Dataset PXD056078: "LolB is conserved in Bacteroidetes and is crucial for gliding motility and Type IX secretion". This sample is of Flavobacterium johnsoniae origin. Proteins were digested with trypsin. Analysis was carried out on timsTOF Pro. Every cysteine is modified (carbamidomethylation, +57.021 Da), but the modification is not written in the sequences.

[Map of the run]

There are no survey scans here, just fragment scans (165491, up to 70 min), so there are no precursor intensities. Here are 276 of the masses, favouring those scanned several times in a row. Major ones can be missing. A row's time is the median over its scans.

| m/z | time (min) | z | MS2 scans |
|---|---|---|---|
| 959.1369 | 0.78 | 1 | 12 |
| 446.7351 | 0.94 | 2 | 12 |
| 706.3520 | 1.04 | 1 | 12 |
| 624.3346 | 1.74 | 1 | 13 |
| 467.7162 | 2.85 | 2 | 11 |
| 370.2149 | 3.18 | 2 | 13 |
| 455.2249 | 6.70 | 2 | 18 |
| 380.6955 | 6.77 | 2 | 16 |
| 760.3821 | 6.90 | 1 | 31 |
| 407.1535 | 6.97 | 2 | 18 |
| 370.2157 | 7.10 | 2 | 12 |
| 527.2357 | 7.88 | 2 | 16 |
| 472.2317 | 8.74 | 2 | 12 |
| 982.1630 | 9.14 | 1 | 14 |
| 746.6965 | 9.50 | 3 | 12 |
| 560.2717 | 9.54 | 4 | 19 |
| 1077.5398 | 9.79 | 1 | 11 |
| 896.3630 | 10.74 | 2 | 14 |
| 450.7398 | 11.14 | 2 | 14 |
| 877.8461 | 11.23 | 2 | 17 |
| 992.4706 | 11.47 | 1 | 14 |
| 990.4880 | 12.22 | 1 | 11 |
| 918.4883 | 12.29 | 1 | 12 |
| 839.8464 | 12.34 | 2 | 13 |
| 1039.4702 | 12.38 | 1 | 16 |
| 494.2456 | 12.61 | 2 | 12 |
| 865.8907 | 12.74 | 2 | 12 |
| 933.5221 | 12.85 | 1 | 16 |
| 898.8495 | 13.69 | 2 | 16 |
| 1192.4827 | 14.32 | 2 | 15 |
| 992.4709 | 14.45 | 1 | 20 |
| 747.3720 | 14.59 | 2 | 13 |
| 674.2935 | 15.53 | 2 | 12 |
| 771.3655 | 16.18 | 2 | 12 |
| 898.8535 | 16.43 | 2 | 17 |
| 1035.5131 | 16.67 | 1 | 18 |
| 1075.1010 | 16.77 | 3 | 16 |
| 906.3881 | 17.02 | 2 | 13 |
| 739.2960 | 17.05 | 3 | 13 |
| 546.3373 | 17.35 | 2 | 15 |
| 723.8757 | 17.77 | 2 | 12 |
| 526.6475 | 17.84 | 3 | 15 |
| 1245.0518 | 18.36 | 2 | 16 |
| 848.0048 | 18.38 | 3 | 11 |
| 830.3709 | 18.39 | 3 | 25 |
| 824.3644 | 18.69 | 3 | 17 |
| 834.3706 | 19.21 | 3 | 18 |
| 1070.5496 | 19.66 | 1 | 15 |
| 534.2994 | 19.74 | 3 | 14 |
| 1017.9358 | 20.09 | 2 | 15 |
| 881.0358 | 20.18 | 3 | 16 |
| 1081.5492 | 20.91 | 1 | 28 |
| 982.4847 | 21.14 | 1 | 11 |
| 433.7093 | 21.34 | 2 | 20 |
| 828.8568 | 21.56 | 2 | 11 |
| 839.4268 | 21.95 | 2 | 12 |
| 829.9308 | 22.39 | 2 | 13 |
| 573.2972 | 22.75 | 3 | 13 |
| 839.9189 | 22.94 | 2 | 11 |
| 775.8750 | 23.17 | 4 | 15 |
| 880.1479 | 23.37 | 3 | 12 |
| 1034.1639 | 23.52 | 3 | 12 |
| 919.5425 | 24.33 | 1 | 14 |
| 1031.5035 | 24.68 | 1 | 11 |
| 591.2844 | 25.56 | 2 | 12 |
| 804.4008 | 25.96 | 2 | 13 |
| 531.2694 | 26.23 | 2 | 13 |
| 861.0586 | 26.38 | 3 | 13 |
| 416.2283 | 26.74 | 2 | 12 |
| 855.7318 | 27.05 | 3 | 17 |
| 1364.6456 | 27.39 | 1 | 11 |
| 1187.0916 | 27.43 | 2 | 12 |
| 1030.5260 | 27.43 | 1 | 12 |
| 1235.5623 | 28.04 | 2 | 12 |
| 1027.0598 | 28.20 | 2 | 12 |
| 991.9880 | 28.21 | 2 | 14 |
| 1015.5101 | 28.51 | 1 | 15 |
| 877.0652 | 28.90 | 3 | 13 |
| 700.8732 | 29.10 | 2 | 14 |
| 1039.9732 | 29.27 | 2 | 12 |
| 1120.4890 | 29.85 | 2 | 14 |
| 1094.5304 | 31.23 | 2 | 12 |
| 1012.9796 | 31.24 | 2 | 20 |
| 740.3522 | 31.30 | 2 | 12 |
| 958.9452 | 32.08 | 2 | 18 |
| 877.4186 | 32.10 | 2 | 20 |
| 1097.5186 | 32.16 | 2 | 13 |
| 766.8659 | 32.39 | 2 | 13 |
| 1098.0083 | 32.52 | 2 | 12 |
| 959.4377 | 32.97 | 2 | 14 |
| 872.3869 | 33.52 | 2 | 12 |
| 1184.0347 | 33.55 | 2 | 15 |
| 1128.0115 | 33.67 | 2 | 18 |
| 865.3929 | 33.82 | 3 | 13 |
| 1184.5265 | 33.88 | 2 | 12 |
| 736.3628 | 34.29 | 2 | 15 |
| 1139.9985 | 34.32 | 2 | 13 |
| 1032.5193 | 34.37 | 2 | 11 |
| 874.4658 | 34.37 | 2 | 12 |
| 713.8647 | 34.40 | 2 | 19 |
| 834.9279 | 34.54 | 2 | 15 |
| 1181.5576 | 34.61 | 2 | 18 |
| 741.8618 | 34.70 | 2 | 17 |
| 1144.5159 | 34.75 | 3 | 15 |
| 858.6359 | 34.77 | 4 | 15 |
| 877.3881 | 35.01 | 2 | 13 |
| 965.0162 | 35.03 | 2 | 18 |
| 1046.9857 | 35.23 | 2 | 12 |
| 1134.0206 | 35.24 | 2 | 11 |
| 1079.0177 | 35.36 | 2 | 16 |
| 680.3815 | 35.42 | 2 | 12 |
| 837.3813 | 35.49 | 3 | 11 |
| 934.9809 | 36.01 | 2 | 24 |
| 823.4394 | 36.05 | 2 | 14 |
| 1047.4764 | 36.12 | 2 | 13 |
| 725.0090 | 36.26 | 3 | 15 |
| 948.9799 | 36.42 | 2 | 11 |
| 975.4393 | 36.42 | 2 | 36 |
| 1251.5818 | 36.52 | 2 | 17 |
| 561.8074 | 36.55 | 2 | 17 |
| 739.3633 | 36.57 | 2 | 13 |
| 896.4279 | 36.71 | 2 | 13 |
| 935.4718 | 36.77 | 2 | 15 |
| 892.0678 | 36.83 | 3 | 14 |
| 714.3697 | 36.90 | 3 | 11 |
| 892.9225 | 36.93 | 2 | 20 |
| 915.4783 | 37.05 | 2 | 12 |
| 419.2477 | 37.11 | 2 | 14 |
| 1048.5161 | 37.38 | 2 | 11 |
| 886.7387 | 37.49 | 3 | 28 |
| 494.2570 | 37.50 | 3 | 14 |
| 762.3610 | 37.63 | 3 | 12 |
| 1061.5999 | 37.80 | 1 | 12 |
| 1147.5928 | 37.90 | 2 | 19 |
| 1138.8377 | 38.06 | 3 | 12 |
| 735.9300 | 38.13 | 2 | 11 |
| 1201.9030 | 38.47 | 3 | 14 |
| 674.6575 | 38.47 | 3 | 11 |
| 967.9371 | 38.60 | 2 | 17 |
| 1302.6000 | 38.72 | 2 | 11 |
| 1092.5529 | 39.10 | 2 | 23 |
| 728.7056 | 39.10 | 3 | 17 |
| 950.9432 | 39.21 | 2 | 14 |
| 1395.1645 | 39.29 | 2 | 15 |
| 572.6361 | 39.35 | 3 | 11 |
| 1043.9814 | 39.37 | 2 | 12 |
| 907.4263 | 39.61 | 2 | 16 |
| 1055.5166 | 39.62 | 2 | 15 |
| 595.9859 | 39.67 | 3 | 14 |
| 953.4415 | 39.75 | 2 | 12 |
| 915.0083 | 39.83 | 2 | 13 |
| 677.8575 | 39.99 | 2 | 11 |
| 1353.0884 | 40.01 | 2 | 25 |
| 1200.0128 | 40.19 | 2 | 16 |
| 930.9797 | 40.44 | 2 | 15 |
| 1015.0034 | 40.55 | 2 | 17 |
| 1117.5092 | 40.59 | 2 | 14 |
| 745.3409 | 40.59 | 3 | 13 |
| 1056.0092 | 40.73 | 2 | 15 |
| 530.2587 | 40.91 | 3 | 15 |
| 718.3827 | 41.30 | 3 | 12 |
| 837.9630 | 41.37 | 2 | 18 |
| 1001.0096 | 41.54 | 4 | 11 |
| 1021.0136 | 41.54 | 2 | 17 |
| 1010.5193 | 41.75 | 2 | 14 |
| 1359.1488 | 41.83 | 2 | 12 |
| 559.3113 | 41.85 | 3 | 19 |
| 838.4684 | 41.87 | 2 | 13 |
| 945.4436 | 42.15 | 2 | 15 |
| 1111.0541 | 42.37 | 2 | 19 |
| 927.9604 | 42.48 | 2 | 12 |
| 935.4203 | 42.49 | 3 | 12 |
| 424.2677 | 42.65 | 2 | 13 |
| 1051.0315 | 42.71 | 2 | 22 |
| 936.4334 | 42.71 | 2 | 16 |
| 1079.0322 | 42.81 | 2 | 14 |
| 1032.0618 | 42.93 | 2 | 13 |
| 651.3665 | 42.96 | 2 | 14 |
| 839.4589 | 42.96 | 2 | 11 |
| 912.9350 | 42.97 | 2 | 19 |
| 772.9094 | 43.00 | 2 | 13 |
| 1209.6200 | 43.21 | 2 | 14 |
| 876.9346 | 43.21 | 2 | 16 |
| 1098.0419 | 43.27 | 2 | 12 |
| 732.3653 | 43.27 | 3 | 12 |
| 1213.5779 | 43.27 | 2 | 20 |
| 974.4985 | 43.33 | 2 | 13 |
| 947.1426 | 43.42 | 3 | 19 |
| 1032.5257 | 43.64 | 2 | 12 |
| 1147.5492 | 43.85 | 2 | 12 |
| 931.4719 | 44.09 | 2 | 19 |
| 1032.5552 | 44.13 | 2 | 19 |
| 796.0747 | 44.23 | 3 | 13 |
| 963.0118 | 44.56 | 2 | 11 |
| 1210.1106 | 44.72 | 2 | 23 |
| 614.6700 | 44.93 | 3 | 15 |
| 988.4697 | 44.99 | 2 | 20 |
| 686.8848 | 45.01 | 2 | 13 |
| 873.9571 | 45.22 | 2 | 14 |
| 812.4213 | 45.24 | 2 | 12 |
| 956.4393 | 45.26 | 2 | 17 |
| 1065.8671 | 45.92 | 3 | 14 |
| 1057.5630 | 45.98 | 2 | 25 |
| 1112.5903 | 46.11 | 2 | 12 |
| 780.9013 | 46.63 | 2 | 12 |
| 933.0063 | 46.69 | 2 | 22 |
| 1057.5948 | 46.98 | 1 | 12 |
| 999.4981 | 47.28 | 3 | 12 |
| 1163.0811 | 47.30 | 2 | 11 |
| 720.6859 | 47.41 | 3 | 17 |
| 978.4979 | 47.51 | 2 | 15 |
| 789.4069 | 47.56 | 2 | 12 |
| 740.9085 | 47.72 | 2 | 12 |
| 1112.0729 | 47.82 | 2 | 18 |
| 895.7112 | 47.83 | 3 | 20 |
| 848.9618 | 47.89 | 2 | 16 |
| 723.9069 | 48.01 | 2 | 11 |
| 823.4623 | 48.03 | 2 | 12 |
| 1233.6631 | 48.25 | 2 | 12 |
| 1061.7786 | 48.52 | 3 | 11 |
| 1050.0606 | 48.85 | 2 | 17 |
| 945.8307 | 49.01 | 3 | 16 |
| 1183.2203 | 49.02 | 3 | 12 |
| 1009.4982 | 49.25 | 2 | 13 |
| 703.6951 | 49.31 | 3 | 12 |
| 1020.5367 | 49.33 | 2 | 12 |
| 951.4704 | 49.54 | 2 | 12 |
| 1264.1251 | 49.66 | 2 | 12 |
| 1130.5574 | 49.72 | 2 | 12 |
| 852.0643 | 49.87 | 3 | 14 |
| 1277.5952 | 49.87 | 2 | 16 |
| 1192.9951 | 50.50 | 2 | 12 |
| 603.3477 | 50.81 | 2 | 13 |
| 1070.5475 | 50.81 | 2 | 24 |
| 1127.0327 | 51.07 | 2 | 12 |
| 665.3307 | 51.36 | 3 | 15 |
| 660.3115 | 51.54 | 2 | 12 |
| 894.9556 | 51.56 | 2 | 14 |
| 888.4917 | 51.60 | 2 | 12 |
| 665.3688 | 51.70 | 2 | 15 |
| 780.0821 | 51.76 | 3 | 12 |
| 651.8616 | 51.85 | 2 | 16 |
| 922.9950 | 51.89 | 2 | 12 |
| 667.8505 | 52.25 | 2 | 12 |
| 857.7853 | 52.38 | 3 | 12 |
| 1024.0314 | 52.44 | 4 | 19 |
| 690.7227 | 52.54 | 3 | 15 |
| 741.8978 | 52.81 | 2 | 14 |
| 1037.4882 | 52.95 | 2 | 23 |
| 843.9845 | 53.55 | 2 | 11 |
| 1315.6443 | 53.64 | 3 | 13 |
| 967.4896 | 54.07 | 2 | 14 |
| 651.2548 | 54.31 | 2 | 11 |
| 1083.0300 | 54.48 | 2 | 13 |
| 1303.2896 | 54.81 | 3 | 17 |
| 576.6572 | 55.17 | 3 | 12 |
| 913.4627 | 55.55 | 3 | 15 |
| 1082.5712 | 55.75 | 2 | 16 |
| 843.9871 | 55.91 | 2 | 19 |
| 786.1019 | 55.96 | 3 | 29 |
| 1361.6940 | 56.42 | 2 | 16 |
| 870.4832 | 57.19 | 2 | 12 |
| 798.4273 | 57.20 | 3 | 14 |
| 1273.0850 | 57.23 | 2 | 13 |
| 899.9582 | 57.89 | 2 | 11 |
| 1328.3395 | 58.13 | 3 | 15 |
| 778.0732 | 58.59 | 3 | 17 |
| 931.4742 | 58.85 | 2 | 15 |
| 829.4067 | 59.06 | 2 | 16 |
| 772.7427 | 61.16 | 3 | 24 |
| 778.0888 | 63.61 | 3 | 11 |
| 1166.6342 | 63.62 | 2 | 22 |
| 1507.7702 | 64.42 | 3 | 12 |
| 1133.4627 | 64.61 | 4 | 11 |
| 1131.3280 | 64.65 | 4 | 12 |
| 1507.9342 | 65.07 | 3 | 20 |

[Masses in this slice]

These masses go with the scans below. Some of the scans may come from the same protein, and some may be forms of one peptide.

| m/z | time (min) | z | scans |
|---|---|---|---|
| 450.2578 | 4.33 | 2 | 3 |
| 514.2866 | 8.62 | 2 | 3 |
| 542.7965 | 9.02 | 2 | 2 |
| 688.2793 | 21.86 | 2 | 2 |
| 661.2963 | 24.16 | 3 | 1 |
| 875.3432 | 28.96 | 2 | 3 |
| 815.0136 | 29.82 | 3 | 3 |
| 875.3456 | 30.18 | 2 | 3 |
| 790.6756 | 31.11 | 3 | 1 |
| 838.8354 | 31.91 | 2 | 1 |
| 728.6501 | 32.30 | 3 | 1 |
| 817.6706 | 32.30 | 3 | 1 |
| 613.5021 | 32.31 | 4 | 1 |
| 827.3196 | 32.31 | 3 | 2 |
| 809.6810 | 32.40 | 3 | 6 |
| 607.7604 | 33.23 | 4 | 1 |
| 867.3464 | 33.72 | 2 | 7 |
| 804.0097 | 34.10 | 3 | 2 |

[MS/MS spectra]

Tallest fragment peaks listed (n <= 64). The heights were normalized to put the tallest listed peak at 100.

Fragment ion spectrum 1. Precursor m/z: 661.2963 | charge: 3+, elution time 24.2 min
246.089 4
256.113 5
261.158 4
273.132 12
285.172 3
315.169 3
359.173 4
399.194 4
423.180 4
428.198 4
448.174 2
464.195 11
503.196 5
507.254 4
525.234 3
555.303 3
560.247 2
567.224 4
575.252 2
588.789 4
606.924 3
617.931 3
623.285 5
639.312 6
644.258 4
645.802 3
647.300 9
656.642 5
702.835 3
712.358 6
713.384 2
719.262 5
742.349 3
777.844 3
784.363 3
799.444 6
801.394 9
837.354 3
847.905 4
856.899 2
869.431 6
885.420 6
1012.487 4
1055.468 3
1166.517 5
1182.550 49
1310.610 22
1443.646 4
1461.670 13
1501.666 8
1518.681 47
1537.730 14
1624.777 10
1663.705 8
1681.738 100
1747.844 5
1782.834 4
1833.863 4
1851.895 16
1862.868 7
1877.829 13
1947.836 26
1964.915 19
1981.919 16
ID: NWYGGNDYGDKLAEDHK
Conf.: firm, 98%
Runners-up: -
Interpreted peaks:
1681.738  y(15)
1518.681  y(14)
1461.670  y(13)
273.132  a(2)
464.195  b(3)
1501.666  y(14)-17
1663.705  y(15)-18
712.358  y(6)
256.113  y(4)-17(2+)
503.196  b(4)-18
1012.487  y(9)
399.194  y(3)
1443.646  y(13)-18
645.802  y(11)(2+)
702.835  y(12)(2+)

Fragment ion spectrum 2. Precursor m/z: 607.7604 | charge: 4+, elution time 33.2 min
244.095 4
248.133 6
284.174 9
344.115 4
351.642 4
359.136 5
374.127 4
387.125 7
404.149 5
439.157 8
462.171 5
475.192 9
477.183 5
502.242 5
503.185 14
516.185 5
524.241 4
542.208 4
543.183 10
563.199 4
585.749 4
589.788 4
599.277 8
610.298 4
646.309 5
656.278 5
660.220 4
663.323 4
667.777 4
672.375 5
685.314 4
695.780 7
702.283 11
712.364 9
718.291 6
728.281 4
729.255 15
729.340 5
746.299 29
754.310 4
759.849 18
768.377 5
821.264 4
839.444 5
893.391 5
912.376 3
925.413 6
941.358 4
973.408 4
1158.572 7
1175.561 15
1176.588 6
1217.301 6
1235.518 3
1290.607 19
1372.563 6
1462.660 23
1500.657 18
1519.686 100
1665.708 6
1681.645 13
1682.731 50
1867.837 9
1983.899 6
ID: GWDSNWYGGNDYGDKLAEDHK as its M+1 isotope
Conf.: good, 85%
Runners-up: something else, speculative, 15%
Interpreted peaks:
746.299  b(6)
1290.607  y(11)
759.849  y(14)(2+)
1500.657  y(14)-18
1175.561  y(10)
729.255  b(6)-17
543.183  b(5)-17
712.364  y(6)
1867.837  y(16)
284.174  y(2)
599.277  y(5)
925.413  y(16)-18(2+)
359.136  b(3)
728.281  b(6)-18
542.208  b(5)-18

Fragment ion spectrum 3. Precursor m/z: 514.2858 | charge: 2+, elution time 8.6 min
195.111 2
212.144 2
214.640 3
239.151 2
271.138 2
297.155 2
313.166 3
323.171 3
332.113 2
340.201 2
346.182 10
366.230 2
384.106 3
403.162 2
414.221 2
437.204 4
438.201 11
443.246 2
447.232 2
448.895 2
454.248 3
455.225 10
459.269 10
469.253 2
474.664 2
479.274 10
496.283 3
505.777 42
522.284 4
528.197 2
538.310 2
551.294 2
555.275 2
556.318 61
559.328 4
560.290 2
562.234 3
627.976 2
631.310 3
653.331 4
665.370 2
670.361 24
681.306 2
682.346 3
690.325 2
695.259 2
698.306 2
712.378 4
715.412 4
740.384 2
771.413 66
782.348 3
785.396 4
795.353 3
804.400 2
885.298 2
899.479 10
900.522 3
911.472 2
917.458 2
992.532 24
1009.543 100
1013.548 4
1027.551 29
ID: QKTNPIGNR
Conf.: firm, 99%
Runners-up: -
Interpreted peaks:
771.413  y(7)
556.318  y(5)
670.361  y(6)
346.182  y(3)
455.225  b(4)-17
459.269  y(4)
653.331  y(6)-17
239.151  b(2)-18
551.294  b(5)-18
340.201  b(3)-18

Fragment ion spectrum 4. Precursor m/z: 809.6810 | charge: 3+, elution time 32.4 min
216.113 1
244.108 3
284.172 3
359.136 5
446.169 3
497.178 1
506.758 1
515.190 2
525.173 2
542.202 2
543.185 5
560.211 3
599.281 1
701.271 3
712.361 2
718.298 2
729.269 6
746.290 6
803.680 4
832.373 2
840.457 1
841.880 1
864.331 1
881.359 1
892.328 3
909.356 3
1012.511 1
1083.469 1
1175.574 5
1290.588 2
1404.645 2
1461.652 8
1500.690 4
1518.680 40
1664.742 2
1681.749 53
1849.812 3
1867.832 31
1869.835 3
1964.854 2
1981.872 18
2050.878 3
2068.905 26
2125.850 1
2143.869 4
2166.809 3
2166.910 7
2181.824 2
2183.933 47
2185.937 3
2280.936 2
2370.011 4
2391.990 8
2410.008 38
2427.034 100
Against scan 1, this peptide measures about 445.15 Da heavier. The peaks in common include that scan's y(6), y(13), y(14) and y(15). Moved by the same mass: scan 1's b(3) to 909.356 (b(7) here).
ID: GWDSNWYGGNDYGDKLAEDHK
Conf.: firm, 99%
Runners-up: -
Interpreted peaks:
2427.034  p
1681.749  y(15)
2183.933  y(19)
1518.680  y(14)
1867.832  y(16)
2068.905  y(18)
1981.872  y(17)
1461.652  y(13)
2166.910  y(19)-17
746.290  b(6)
729.269  b(6)-17
359.136  b(3)
543.185  b(5)-17
1175.574  y(10)
1500.690  y(14)-18
2370.011  y(20)
803.680  p-18(3+)
2143.869  b(19)
560.211  b(5)
2050.878  y(18)-18
892.328  b(7)-17
909.356  b(7)
284.172  y(2)
446.169  b(4)
1849.812  y(16)-18
244.108  b(2)
718.298  a(6)
1404.645  y(12)
832.373  y(15)-18(2+)
542.202  b(5)-18
1290.588  y(11)
712.361  y(6)
2280.936  b(20)
1964.854  y(17)-17
840.457  y(7)
881.359  a(7)
216.113  a(2)
1012.511  y(9)
599.281  y(5)
1083.469  y(19)-18(2+)
2125.850  b(19)-18
506.758  y(9)(2+)

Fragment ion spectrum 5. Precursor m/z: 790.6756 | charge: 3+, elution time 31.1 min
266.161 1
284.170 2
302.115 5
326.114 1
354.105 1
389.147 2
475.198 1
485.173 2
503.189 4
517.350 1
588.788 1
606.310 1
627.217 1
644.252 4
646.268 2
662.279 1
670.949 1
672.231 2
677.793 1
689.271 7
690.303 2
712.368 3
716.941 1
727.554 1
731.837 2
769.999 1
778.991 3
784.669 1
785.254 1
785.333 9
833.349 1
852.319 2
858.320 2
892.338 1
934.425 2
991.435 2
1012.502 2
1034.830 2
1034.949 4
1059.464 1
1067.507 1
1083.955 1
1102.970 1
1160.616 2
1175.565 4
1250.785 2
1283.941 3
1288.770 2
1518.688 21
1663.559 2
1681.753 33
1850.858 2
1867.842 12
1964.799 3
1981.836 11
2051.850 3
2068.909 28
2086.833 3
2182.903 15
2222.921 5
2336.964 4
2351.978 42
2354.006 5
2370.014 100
Relative to scan 4, the neutral mass is about 57.02 Da lighter. Shared peaks include scan 4's y(6), y(9), y(10), y(14), y(15), y(16), y(17) and y(18). Moved by the same mass: scan 4's b(3) to 302.115 (b(2) here), b(4) to 389.147 (b(3) here), b(5) to 503.189 (b(4) here), b(6) to 689.271 (b(5) here), b(19) to 2086.833 (b(18) here).
ID: WDSNWYGGNDYGDKLAEDHK
Conf.: good, 90%
Runners-up: -
Interpreted peaks:
2370.014  p
1681.753  y(15)
2068.909  y(18)
1518.688  y(14)
1867.842  y(16)
1981.836  y(17)
689.271  b(5)
302.115  b(2)
1175.565  y(10)
1034.949  y(18)(2+)
503.189  b(4)
2086.833  b(18)
2051.850  y(18)-17
712.368  y(6)
485.173  b(4)-18
284.170  y(2)
934.425  y(16)(2+)
991.435  y(17)(2+)
389.147  b(3)
852.319  b(6)
690.303  y(18)(3+)
672.231  b(5)-17
1012.502  y(9)
892.338  b(7)-17
1083.955  y(19)-17(2+)
475.198  a(4)
784.669  p-18(3+)
266.161  y(2)-18

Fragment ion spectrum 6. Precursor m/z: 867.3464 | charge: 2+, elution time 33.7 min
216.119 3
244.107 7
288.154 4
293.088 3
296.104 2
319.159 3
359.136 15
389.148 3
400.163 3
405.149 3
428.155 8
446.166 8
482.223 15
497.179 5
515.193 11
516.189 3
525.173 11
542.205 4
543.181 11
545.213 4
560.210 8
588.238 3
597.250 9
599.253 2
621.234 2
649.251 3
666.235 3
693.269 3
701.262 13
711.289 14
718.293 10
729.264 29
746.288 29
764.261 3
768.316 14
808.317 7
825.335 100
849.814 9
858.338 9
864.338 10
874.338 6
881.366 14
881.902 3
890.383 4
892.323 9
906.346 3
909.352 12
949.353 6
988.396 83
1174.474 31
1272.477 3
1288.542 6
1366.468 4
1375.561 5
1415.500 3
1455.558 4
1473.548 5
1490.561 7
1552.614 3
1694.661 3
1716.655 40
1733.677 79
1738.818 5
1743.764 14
Compared with scan 4, this peptide measures about 693.34 Da lighter. Shared peaks include scan 4's b(2), b(3), b(4), b(5), b(6) and b(7). Moved by the same mass: scan 4's y(9) to 319.159 (y(3) here), y(10) to 482.223 (y(4) here), y(11) to 597.250 (y(5) here), y(12) to 711.289 (y(6) here), y(13) to 768.316 (y(7) here).
ID: GWDSNWYGGNDYGDK
Conf.: firm, 99%
Runners-up: -
Interpreted peaks:
825.335  y(8)
988.396  y(9)
1733.677  p
1174.474  y(10)
729.264  b(6)-17
746.288  b(6)
359.136  b(3)
482.223  y(4)
768.316  y(7)
711.289  y(6)
909.352  b(7)
543.181  b(5)-17
718.293  a(6)
892.323  b(7)-17
597.250  y(5)
858.338  p-18(2+)
560.210  b(5)
446.166  b(4)
428.155  b(4)-18
1490.561  y(13)
244.107  b(2)
808.317  y(8)-17
949.353  b(8)-17
1473.548  y(13)-17
1375.561  y(12)
542.205  b(5)-18
319.159  y(3)

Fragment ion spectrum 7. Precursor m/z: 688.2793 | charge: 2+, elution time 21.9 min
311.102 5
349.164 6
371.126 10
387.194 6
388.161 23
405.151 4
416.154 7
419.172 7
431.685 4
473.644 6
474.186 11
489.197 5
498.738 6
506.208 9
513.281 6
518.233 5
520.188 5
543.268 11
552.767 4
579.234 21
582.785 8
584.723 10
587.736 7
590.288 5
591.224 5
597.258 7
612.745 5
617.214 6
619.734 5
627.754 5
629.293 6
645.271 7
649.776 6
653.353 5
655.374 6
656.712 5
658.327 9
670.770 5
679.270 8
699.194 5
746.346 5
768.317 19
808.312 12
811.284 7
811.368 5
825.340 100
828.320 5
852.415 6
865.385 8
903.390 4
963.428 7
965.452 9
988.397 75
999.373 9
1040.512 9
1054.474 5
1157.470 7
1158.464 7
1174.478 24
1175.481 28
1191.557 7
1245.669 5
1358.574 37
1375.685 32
Relative to scan 6, the neutral mass is about 358.13 Da lighter. Shared peaks include that scan's y(5), y(7), y(8), y(9) and y(10). Moved by the same mass: scan 6's b(6) to 388.161 (b(3) here).
ID: SNWYGGNDYGDK
Conf.: good, 90%
Runners-up: -
Interpreted peaks:
825.340  y(8)
988.397  y(9)
1175.481  y(10) 13C
1174.478  y(10)
388.161  b(3)
579.234  y(5)-18
768.317  y(7)
808.312  y(8)-17
679.270  p-18(2+)
1158.464  y(10)-17 13C
1157.470  y(10)-17
587.736  y(10)(2+)
597.258  y(5)
591.224  b(5)-17

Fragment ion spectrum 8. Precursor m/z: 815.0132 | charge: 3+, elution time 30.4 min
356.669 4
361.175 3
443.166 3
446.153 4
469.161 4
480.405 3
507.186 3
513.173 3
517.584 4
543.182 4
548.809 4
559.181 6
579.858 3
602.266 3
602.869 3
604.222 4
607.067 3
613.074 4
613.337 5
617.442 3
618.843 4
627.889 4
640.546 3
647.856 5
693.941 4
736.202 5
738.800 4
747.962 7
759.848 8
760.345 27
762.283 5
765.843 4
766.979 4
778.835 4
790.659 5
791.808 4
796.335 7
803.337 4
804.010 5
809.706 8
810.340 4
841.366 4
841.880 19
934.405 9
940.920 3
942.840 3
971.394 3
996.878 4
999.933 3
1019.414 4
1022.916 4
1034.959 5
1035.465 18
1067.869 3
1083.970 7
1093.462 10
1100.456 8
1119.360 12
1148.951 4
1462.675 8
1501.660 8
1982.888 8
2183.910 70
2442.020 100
ID: GW[+15.9949]DSNWYGGNDYGDKLAEDHK
Conf.: speculative, 20%
Runners-up: GWDSNW[+15.9949]YGGNDYGDKLAEDHK, speculative, 10%; something else, fair, 70%
Interpreted peaks for the first candidate:
2183.910  y(19)
934.405  y(16)(2+)
759.848  y(14)(2+)
1501.660  y(14)-17
1083.970  y(19)-17(2+)
559.181  b(5)-17
1034.959  y(18)(2+)
762.283  b(6)
1148.951  b(20)(2+)
1022.916  b(18)(2+)
841.366  y(15)(2+)

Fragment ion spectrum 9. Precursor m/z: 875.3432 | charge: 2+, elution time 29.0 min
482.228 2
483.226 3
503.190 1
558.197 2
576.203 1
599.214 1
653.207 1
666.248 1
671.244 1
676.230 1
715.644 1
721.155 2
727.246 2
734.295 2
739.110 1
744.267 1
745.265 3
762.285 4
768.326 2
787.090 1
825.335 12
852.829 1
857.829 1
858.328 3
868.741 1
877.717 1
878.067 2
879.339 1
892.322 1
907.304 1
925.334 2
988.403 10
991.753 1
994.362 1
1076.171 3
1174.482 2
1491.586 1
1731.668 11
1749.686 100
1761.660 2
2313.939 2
ID: GW[+15.9949]DSNWYGGNDYGDK
Conf.: speculative, 35%
Runners-up: something else, fair, 65%
Interpreted peaks:
1749.686  p
825.335  y(8)
988.403  y(9)
762.285  b(6)
745.265  b(6)-17
558.197  b(5)-18
768.326  y(7)
1174.482  y(10)
482.228  y(4)
734.295  a(6)
925.334  b(7)
744.267  b(6)-18
576.203  b(5)
503.190  int(DSNW)

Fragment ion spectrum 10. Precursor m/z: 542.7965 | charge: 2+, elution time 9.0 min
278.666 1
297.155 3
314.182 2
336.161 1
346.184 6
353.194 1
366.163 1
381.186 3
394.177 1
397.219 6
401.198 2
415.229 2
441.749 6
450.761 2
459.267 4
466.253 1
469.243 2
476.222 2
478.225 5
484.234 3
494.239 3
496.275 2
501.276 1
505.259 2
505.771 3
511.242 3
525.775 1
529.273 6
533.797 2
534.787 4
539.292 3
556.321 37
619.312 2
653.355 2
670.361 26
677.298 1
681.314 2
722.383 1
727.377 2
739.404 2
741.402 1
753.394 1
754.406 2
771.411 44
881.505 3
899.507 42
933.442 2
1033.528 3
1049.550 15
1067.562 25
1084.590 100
Relative to scan 3, the neutral mass is about 57.02 Da heavier. Shared peaks include that scan's y(3), y(4), y(5), y(6) and y(7).
ID: GQKTNPIGNR
Conf.: firm, 99%
Runners-up: -
Interpreted peaks:
1084.590  p
771.411  y(7)
899.507  y(8)
556.321  y(5)
670.361  y(6)
529.273  b(5)
346.184  y(3)
397.219  b(4)-18
459.267  y(4)
505.771  y(9)-17(2+)
539.292  y(5)-17
297.155  b(3)-17
415.229  b(4)
314.182  b(3)
739.404  b(7)
533.797  p-18(2+)
278.666  y(5)(2+)
722.383  b(7)-17
501.276  a(5)
753.394  y(7)-18

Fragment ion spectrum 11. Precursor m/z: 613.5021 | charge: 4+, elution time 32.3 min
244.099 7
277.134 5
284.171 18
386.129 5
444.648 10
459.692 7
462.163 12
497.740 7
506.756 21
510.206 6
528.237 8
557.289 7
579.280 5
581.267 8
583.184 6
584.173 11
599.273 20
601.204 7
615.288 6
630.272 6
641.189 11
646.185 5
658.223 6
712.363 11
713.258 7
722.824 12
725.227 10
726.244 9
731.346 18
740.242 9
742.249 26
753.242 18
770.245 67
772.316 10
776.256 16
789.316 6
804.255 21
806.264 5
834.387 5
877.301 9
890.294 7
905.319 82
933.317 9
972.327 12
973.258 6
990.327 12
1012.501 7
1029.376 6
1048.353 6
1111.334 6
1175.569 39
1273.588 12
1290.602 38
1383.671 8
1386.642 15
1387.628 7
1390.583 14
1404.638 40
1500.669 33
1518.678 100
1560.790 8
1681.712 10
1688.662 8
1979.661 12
Relative to scan 4, the neutral mass is about 23.96 Da heavier. Shared peaks include scan 4's y(5), y(6), y(9), y(9)(2+), y(10), y(11), y(12) and y(14). Moved by the same mass: scan 4's b(5) to 584.173, b(6) to 770.245, b(7) to 933.317.
ID: GWDSNWYGGNDYGDKLAEDHK, carrying an aluminium ion in place of three protons (+23.958 Da) at an undetermined site
Conf.: good, 90%
Runners-up: -
Interpreted peaks:
1518.678  y(14)
905.319  a(7)
770.245  b(6)
1404.638  y(12)
1175.569  y(10)
1290.602  y(11)
1500.669  y(14)-18
742.249  a(6)
506.756  y(9)(2+)
599.273  y(5)
284.171  y(2)
731.346  y(13)(2+)
1386.642  y(12)-18
1273.588  y(11)-17
972.327  b(8)-18
722.824  y(13)-17(2+)
990.327  b(8)
584.173  b(5)
712.363  y(6)
1681.712  y(15)
933.317  b(7)
528.237  y(4)
581.267  y(5)-18
1387.628  y(12)-17
1012.501  y(9)
579.280  y(10)-18(2+)

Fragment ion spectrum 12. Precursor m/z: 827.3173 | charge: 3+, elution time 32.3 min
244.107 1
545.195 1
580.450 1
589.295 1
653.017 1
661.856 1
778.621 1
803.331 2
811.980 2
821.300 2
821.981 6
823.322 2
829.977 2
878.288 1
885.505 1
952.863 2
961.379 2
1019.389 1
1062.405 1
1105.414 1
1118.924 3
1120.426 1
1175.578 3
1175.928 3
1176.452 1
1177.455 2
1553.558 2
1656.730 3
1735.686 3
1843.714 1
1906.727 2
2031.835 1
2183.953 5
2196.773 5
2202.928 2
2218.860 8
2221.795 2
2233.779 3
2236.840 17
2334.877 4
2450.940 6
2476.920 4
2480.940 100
ID: no confident match

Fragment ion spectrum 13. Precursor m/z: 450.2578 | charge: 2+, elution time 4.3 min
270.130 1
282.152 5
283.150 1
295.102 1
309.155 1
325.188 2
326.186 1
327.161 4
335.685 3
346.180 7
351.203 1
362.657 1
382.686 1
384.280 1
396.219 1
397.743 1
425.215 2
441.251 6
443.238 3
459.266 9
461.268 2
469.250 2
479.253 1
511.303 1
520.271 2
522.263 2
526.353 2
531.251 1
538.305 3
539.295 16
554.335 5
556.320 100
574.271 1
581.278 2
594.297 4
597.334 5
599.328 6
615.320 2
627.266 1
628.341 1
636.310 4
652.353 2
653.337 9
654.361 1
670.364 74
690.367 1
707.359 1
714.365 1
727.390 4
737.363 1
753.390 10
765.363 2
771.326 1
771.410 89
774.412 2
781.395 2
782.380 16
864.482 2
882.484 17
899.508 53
Compared with scan 3, the neutral mass is about 128.06 Da lighter. The peaks in common include scan 3's y(3), y(4), y(5), y(6) and y(7).
ID: KTNPIGNR
Conf.: firm, 99%
Runners-up: -
Interpreted peaks:
556.320  y(5)
771.410  y(7)
670.364  y(6)
899.508  p
539.295  y(5)-17
753.390  y(7)-18
459.266  y(4)
653.337  y(6)-17
346.180  y(3)
441.251  b(4)
554.335  b(5)
327.161  b(3)-17
335.685  y(6)(2+)
325.188  int(NPI)
326.186  b(3)-18

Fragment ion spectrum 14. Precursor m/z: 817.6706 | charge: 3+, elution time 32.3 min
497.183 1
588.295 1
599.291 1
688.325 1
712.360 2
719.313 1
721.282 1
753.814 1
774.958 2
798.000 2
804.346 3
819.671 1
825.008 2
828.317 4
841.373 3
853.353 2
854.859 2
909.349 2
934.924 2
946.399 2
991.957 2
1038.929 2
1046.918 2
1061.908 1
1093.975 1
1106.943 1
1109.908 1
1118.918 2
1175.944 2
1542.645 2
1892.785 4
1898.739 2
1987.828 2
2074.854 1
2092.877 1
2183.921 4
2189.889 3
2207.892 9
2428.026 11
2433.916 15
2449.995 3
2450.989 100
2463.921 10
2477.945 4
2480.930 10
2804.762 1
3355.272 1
ID: GWDSNWYGGNDYGDKLAEDHK and an aluminium ion in place of three protons (+23.958 Da), position not fixed by the fragments
Conf.: tentative, 40%
Runners-up: something else, tentative, 60%
Interpreted peaks:
2450.989  p
2207.892  y(19)
2189.889  y(19)-18
1542.645  y(14)
853.353  y(15)(2+)
1046.918  y(18)(2+)
909.349  b(7)
1987.828  y(17)-18
712.360  y(6)
946.399  y(16)(2+)
2092.877  y(18)
588.295  y(10)(2+)
2074.854  y(18)-18

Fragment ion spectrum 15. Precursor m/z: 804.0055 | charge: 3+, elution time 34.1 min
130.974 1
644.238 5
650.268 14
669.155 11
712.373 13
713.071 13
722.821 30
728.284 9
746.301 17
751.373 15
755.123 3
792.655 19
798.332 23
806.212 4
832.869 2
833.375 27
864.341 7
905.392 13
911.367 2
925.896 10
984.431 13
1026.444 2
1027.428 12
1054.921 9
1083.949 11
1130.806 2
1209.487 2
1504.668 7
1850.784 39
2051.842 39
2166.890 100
ID: GWDSNWYGGN[-17.0265]DYGDKLAEDHK
Conf.: speculative, 35%
Runners-up: something else, fair, 65%
Interpreted peaks:
2166.890  y(19)
2051.842  y(18)
1850.784  y(16)
722.821  y(13)(2+)
798.332  p-17(3+)
746.301  b(6)
712.373  y(6)
1083.949  y(19)(2+)
925.896  y(16)(2+)
1054.921  b(19)-18(2+)
728.284  b(6)-18
1026.444  y(18)(2+)
832.869  y(15)(2+)

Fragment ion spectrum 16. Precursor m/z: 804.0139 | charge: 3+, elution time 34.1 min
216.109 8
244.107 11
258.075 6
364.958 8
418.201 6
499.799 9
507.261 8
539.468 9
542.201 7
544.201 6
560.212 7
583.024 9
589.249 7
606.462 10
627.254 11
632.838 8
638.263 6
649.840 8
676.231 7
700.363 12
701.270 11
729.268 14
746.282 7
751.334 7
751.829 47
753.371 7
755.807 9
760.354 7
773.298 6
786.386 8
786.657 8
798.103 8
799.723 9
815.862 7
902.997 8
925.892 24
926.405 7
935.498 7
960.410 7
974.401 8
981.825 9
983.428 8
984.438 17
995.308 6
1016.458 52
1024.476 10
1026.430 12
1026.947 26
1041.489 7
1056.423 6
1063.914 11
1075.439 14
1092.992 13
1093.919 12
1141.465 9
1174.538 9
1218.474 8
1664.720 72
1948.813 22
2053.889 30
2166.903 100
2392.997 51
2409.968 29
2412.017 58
ID: GWDSNWYGGN[-17.0265]DYGDKLAEDHK
Conf.: speculative, 25%
Runners-up: something else, fair, 75%
Interpreted peaks:
2166.903  y(19)
1664.720  y(15)
925.892  y(16)(2+)
1075.439  y(19)-17(2+)
729.268  b(6)-17
1026.430  y(18)(2+)
1063.914  b(19)(2+)
244.107  b(2)
974.401  y(17)-17(2+)
216.109  a(2)
542.201  b(5)-18
560.212  b(5)
751.334  y(14)(2+)
746.282  b(6)

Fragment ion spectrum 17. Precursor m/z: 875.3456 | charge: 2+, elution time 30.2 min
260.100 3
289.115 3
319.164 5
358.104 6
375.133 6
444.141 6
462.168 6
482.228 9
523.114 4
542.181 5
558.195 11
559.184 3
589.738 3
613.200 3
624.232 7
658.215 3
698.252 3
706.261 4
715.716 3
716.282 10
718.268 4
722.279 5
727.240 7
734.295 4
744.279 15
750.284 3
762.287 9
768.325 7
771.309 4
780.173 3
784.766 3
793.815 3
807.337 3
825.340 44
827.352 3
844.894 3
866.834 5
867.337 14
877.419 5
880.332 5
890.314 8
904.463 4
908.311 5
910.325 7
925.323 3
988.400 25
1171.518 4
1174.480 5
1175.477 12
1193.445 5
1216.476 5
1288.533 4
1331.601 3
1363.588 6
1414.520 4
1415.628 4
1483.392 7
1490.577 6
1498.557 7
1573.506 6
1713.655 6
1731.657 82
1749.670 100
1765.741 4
Compared with scan 6, the neutral mass is about 16.00 Da heavier. Recurring here: that scan's y(3), y(4), y(7), y(8), y(9), y(10) and y(13). Shifted by that mass: that scan's b(2) to 260.100, b(3) to 375.133, b(4) to 462.168, b(6) to 762.287.
ID: GW[+15.9949]DSNWYGGNDYGDK
Conf.: fair, 75%
Runners-up: something else, speculative, 25%
Interpreted peaks:
825.340  y(8)
988.400  y(9)
744.279  b(6)-18
558.195  b(5)-18
482.228  y(4)
762.287  b(6)
768.325  y(7)
462.168  b(4)
1490.577  y(13)
375.133  b(3)
319.164  y(3)
866.834  p-17(2+)
908.311  b(7)-17
1174.480  y(10)
734.295  a(6)
1414.520  b(12)-17
1288.533  y(11)
559.184  b(5)-17
807.337  y(8)-18
260.100  b(2)

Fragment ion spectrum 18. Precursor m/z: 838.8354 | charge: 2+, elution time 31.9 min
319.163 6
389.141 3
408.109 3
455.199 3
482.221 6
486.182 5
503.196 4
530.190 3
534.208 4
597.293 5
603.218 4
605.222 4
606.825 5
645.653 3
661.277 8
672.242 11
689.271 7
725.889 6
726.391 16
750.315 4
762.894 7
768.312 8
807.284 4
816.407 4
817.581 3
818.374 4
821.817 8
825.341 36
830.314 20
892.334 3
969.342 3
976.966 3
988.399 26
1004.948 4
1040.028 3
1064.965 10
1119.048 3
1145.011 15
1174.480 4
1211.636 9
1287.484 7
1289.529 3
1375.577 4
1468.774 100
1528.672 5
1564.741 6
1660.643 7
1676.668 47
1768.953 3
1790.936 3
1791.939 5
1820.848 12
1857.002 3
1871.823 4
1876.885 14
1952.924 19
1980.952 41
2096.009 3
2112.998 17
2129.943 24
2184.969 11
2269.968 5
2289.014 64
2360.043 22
Compared with scan 6, this peptide measures about 57.02 Da lighter. The peaks in common include scan 6's y(3), y(4), y(7), y(8), y(9), y(10) and y(12). Moved by the same mass: that scan's b(4) to 389.141 (b(3) here), b(5) to 503.196 (b(4) here), b(6) to 689.271 (b(5) here).
ID: WDSNWYGGNDYGDK
Conf.: firm, 99%
Runners-up: -
Interpreted peaks:
1676.668  p
825.341  y(8)
988.399  y(9)
830.314  p-17(2+)
672.242  b(5)-17
768.312  y(7)
661.277  a(5)
689.271  b(5)
319.163  y(3)
482.221  y(4)
486.182  y(9)-17(2+)
503.196  b(4)
1174.480  y(10)
750.315  y(7)-18
1375.577  y(12)
892.334  b(7)-17
389.141  b(3)

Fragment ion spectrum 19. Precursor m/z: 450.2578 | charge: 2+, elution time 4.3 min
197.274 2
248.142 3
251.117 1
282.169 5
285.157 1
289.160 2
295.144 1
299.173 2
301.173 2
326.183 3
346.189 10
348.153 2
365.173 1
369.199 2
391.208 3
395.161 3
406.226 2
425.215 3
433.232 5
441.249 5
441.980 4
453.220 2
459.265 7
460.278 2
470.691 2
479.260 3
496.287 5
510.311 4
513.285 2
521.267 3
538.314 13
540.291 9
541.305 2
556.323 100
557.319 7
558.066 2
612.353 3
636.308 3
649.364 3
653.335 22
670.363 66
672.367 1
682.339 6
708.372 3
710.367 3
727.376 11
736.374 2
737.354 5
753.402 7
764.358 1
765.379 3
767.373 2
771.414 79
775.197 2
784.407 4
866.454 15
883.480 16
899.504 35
The same precursor as scan 13 and at about the same time. Shared peaks include that scan's b(4), y(3), y(4), y(5), y(6) and y(7).
ID: KTNPIGNR
Conf.: firm, 99%
Runners-up: -
Interpreted peaks:
556.323  y(5)
771.414  y(7)
670.363  y(6)
899.504  p
653.335  y(6)-17
346.189  y(3)
753.402  y(7)-18
459.265  y(4)
441.249  b(4)
708.372  b(7)-17
326.183  b(3)-18
289.160  y(2)
285.157  int(IGN)

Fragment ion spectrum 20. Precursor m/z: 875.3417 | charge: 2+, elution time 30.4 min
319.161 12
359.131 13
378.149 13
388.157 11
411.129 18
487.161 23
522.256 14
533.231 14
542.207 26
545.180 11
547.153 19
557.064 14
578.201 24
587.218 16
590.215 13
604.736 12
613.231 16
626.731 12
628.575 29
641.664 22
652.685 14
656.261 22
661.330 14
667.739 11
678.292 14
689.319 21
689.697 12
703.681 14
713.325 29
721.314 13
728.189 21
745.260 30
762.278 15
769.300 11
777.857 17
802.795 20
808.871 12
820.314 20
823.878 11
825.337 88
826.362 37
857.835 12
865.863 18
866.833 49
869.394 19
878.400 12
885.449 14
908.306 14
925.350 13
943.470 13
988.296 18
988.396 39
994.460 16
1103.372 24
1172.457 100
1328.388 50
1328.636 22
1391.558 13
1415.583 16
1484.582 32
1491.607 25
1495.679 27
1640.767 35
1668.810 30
ID: GWDSNW[+15.9949]YGGNDYGDK
Conf.: tentative, 40%
Runners-up: something else, tentative, 60%
Interpreted peaks:
1172.457  y(10)-18
825.337  y(8)
866.833  p-17(2+)
988.396  y(9)
745.260  b(6)-17
542.207  b(5)-18
587.218  y(10)-17(2+)
762.278  b(6)
908.306  b(7)-17
359.131  b(3)
1391.558  y(12)
925.350  b(7)
319.161  y(3)

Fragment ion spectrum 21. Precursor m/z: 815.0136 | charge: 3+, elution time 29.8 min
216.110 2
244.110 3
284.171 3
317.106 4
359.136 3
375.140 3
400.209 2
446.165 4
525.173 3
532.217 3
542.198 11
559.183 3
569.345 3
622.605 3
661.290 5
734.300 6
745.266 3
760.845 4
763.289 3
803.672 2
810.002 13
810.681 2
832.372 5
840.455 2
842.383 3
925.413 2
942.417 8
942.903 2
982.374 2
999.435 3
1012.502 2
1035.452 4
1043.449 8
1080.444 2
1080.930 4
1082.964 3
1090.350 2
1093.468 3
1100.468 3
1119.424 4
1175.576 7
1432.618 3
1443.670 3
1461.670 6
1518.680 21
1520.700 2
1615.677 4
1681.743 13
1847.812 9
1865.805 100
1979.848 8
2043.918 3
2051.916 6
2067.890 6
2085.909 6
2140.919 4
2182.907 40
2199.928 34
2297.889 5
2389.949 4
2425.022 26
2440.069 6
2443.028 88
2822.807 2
Relative to scan 4, this peptide measures about 16.00 Da heavier. Shared peaks include scan 4's b(4), y(2), y(7), y(9), y(10), y(13), y(14) and y(15). Moved by the same mass: scan 4's y(19) to 2199.928.
ID: GWDSNW[+15.9949]YGGNDYGDKLAEDHK
Conf.: good, 90%
Runners-up: -
Interpreted peaks:
1865.805  y(16)-18
2443.028  p
2182.907  y(19)-17
2199.928  y(19)
1518.680  y(14)
1681.743  y(15)
542.198  b(5)-18
1979.848  y(17)-18
942.417  y(16)(2+)
1175.576  y(10)
2067.890  y(18)-17
1461.670  y(13)
832.372  y(15)-18(2+)
446.165  b(4)
1100.468  y(19)(2+)
999.435  y(17)(2+)
745.266  b(6)-17
244.110  b(2)
284.171  y(2)
359.136  b(3)
1443.670  y(13)-18
982.374  b(8)
840.455  y(7)
1080.444  b(19)(2+)
1012.502  y(9)
216.110  a(2)

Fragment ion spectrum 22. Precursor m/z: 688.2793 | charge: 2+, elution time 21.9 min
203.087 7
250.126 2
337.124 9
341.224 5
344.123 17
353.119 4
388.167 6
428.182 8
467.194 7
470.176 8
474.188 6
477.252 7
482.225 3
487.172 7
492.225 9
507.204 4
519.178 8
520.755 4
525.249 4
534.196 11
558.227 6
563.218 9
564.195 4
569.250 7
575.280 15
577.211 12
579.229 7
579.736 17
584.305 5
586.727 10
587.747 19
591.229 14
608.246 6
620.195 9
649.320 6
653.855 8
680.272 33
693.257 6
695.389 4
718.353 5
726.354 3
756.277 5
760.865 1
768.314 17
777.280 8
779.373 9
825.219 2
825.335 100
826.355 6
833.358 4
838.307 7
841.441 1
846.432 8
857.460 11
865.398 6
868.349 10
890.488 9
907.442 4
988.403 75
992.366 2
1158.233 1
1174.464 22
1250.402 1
Same precursor as scan 7 and at about the same time. Shared peaks include that scan's b(3), y(7), y(8), y(9), y(10) and y(10)(2+).
ID: SNWYGGNDYGDK
Conf.: good, 85%
Runners-up: something else, speculative, 15%
Interpreted peaks:
825.335  y(8)
988.403  y(9)
1174.464  y(10)
587.747  y(10)(2+)
344.123  int(GGND)
768.314  y(7)
591.229  b(5)-17
534.196  b(4)-17
579.229  y(10)-17(2+)
388.167  b(3)
608.246  b(5)
482.225  y(4)

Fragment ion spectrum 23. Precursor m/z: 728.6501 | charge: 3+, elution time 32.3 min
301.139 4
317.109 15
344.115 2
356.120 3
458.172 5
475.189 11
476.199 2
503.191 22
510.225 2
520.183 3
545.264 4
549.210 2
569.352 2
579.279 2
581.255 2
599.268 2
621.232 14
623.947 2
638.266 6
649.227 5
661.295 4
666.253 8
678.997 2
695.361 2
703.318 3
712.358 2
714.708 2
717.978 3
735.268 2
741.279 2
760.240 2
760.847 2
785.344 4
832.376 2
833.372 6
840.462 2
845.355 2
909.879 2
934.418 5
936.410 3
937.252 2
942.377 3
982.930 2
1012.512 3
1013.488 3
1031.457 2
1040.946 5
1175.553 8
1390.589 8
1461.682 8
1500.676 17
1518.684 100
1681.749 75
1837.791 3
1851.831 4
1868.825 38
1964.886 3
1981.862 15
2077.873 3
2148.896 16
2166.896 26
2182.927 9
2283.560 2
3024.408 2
Compared with scan 5, this peptide measures about 186.08 Da lighter. Recurring here: that scan's y(6), y(9), y(10), y(14), y(15), y(16)(2+) and y(17). Moved by the same mass: that scan's b(4) to 317.109 (b(3) here), b(5) to 503.191 (b(4) here), b(6) to 666.253 (b(5) here).
ID: DSNWYGGNDYGDKLAEDHK
Conf.: firm, 99%
Runners-up: -
Interpreted peaks:
1518.684  y(14)
1681.749  y(15)
503.191  b(4)
1500.676  y(14)-18
317.109  b(3)
1981.862  y(17)
666.253  b(5)
1175.553  y(10)
1461.682  y(13)
934.418  y(16)(2+)
649.227  b(5)-17
661.295  y(17)(3+)
1012.512  y(9)
942.377  b(17)-17(2+)
840.462  y(7)
982.930  y(17)-17(2+)
832.376  y(15)-18(2+)
599.268  y(5)
579.279  y(10)-18(2+)
712.358  y(6)
510.225  y(4)-18

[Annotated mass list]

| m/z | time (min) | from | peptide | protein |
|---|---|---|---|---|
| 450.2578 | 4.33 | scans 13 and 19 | KTNPIGNR | rpsC |
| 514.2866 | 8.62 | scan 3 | QKTNPIGNR | rpsC |
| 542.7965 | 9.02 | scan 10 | GQKTNPIGNR | rpsC |
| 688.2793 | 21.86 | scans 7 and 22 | SNWYGGNDYGDK | rpsC |
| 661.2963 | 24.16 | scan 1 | NWYGGNDYGDKLAEDHK | rpsC |
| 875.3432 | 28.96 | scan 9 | GW[+15.9949]DSNWYGGNDYGDK (only a guess) | rpsC, if the peptide is right |
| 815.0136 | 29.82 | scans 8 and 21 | GWDSNW[+15.9949]YGGNDYGDKLAEDHK | rpsC |
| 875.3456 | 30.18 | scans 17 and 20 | GW[+15.9949]DSNWYGGNDYGDK (uncertain) | rpsC, if the peptide is right |
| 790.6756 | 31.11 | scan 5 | WDSNWYGGNDYGDKLAEDHK | rpsC |
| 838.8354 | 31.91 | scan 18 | WDSNWYGGNDYGDK | rpsC |
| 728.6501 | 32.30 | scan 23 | DSNWYGGNDYGDKLAEDHK | rpsC |
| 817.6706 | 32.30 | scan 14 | GWDSNWYGGNDYGDKLAEDHK plus an aluminium ion in place of three protons (+23.958 Da), site not determined (only a guess) | rpsC, if the peptide is right |
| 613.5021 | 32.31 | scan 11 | GWDSNWYGGNDYGDKLAEDHK with an aluminium ion in place of three protons (+23.958 Da) (unlocalised) | rpsC |
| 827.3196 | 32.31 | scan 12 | unknown | - |
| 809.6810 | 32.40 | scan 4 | GWDSNWYGGNDYGDKLAEDHK | rpsC |
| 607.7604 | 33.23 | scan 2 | GWDSNWYGGNDYGDKLAEDHK as its M+1 isotope | rpsC |
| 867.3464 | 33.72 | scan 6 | GWDSNWYGGNDYGDK | rpsC |
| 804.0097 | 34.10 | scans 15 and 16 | GWDSNWYGGN[-17.0265]DYGDKLAEDHK (only a guess) | rpsC, if the peptide is right |

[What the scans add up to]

- Scans 1, 2, 3, 4, 5, 6, 7, 10, 11, 13, 18, 19, 21, 22 and 23: 10 peptides of Small ribosomal subunit protein uS3 (rpsC, A5FMZ4). These scans cover residues 2-11 and 17-37 of its 252 residues. Scans 8, 9, 14, 15, 16, 17 and 20 may belong here too.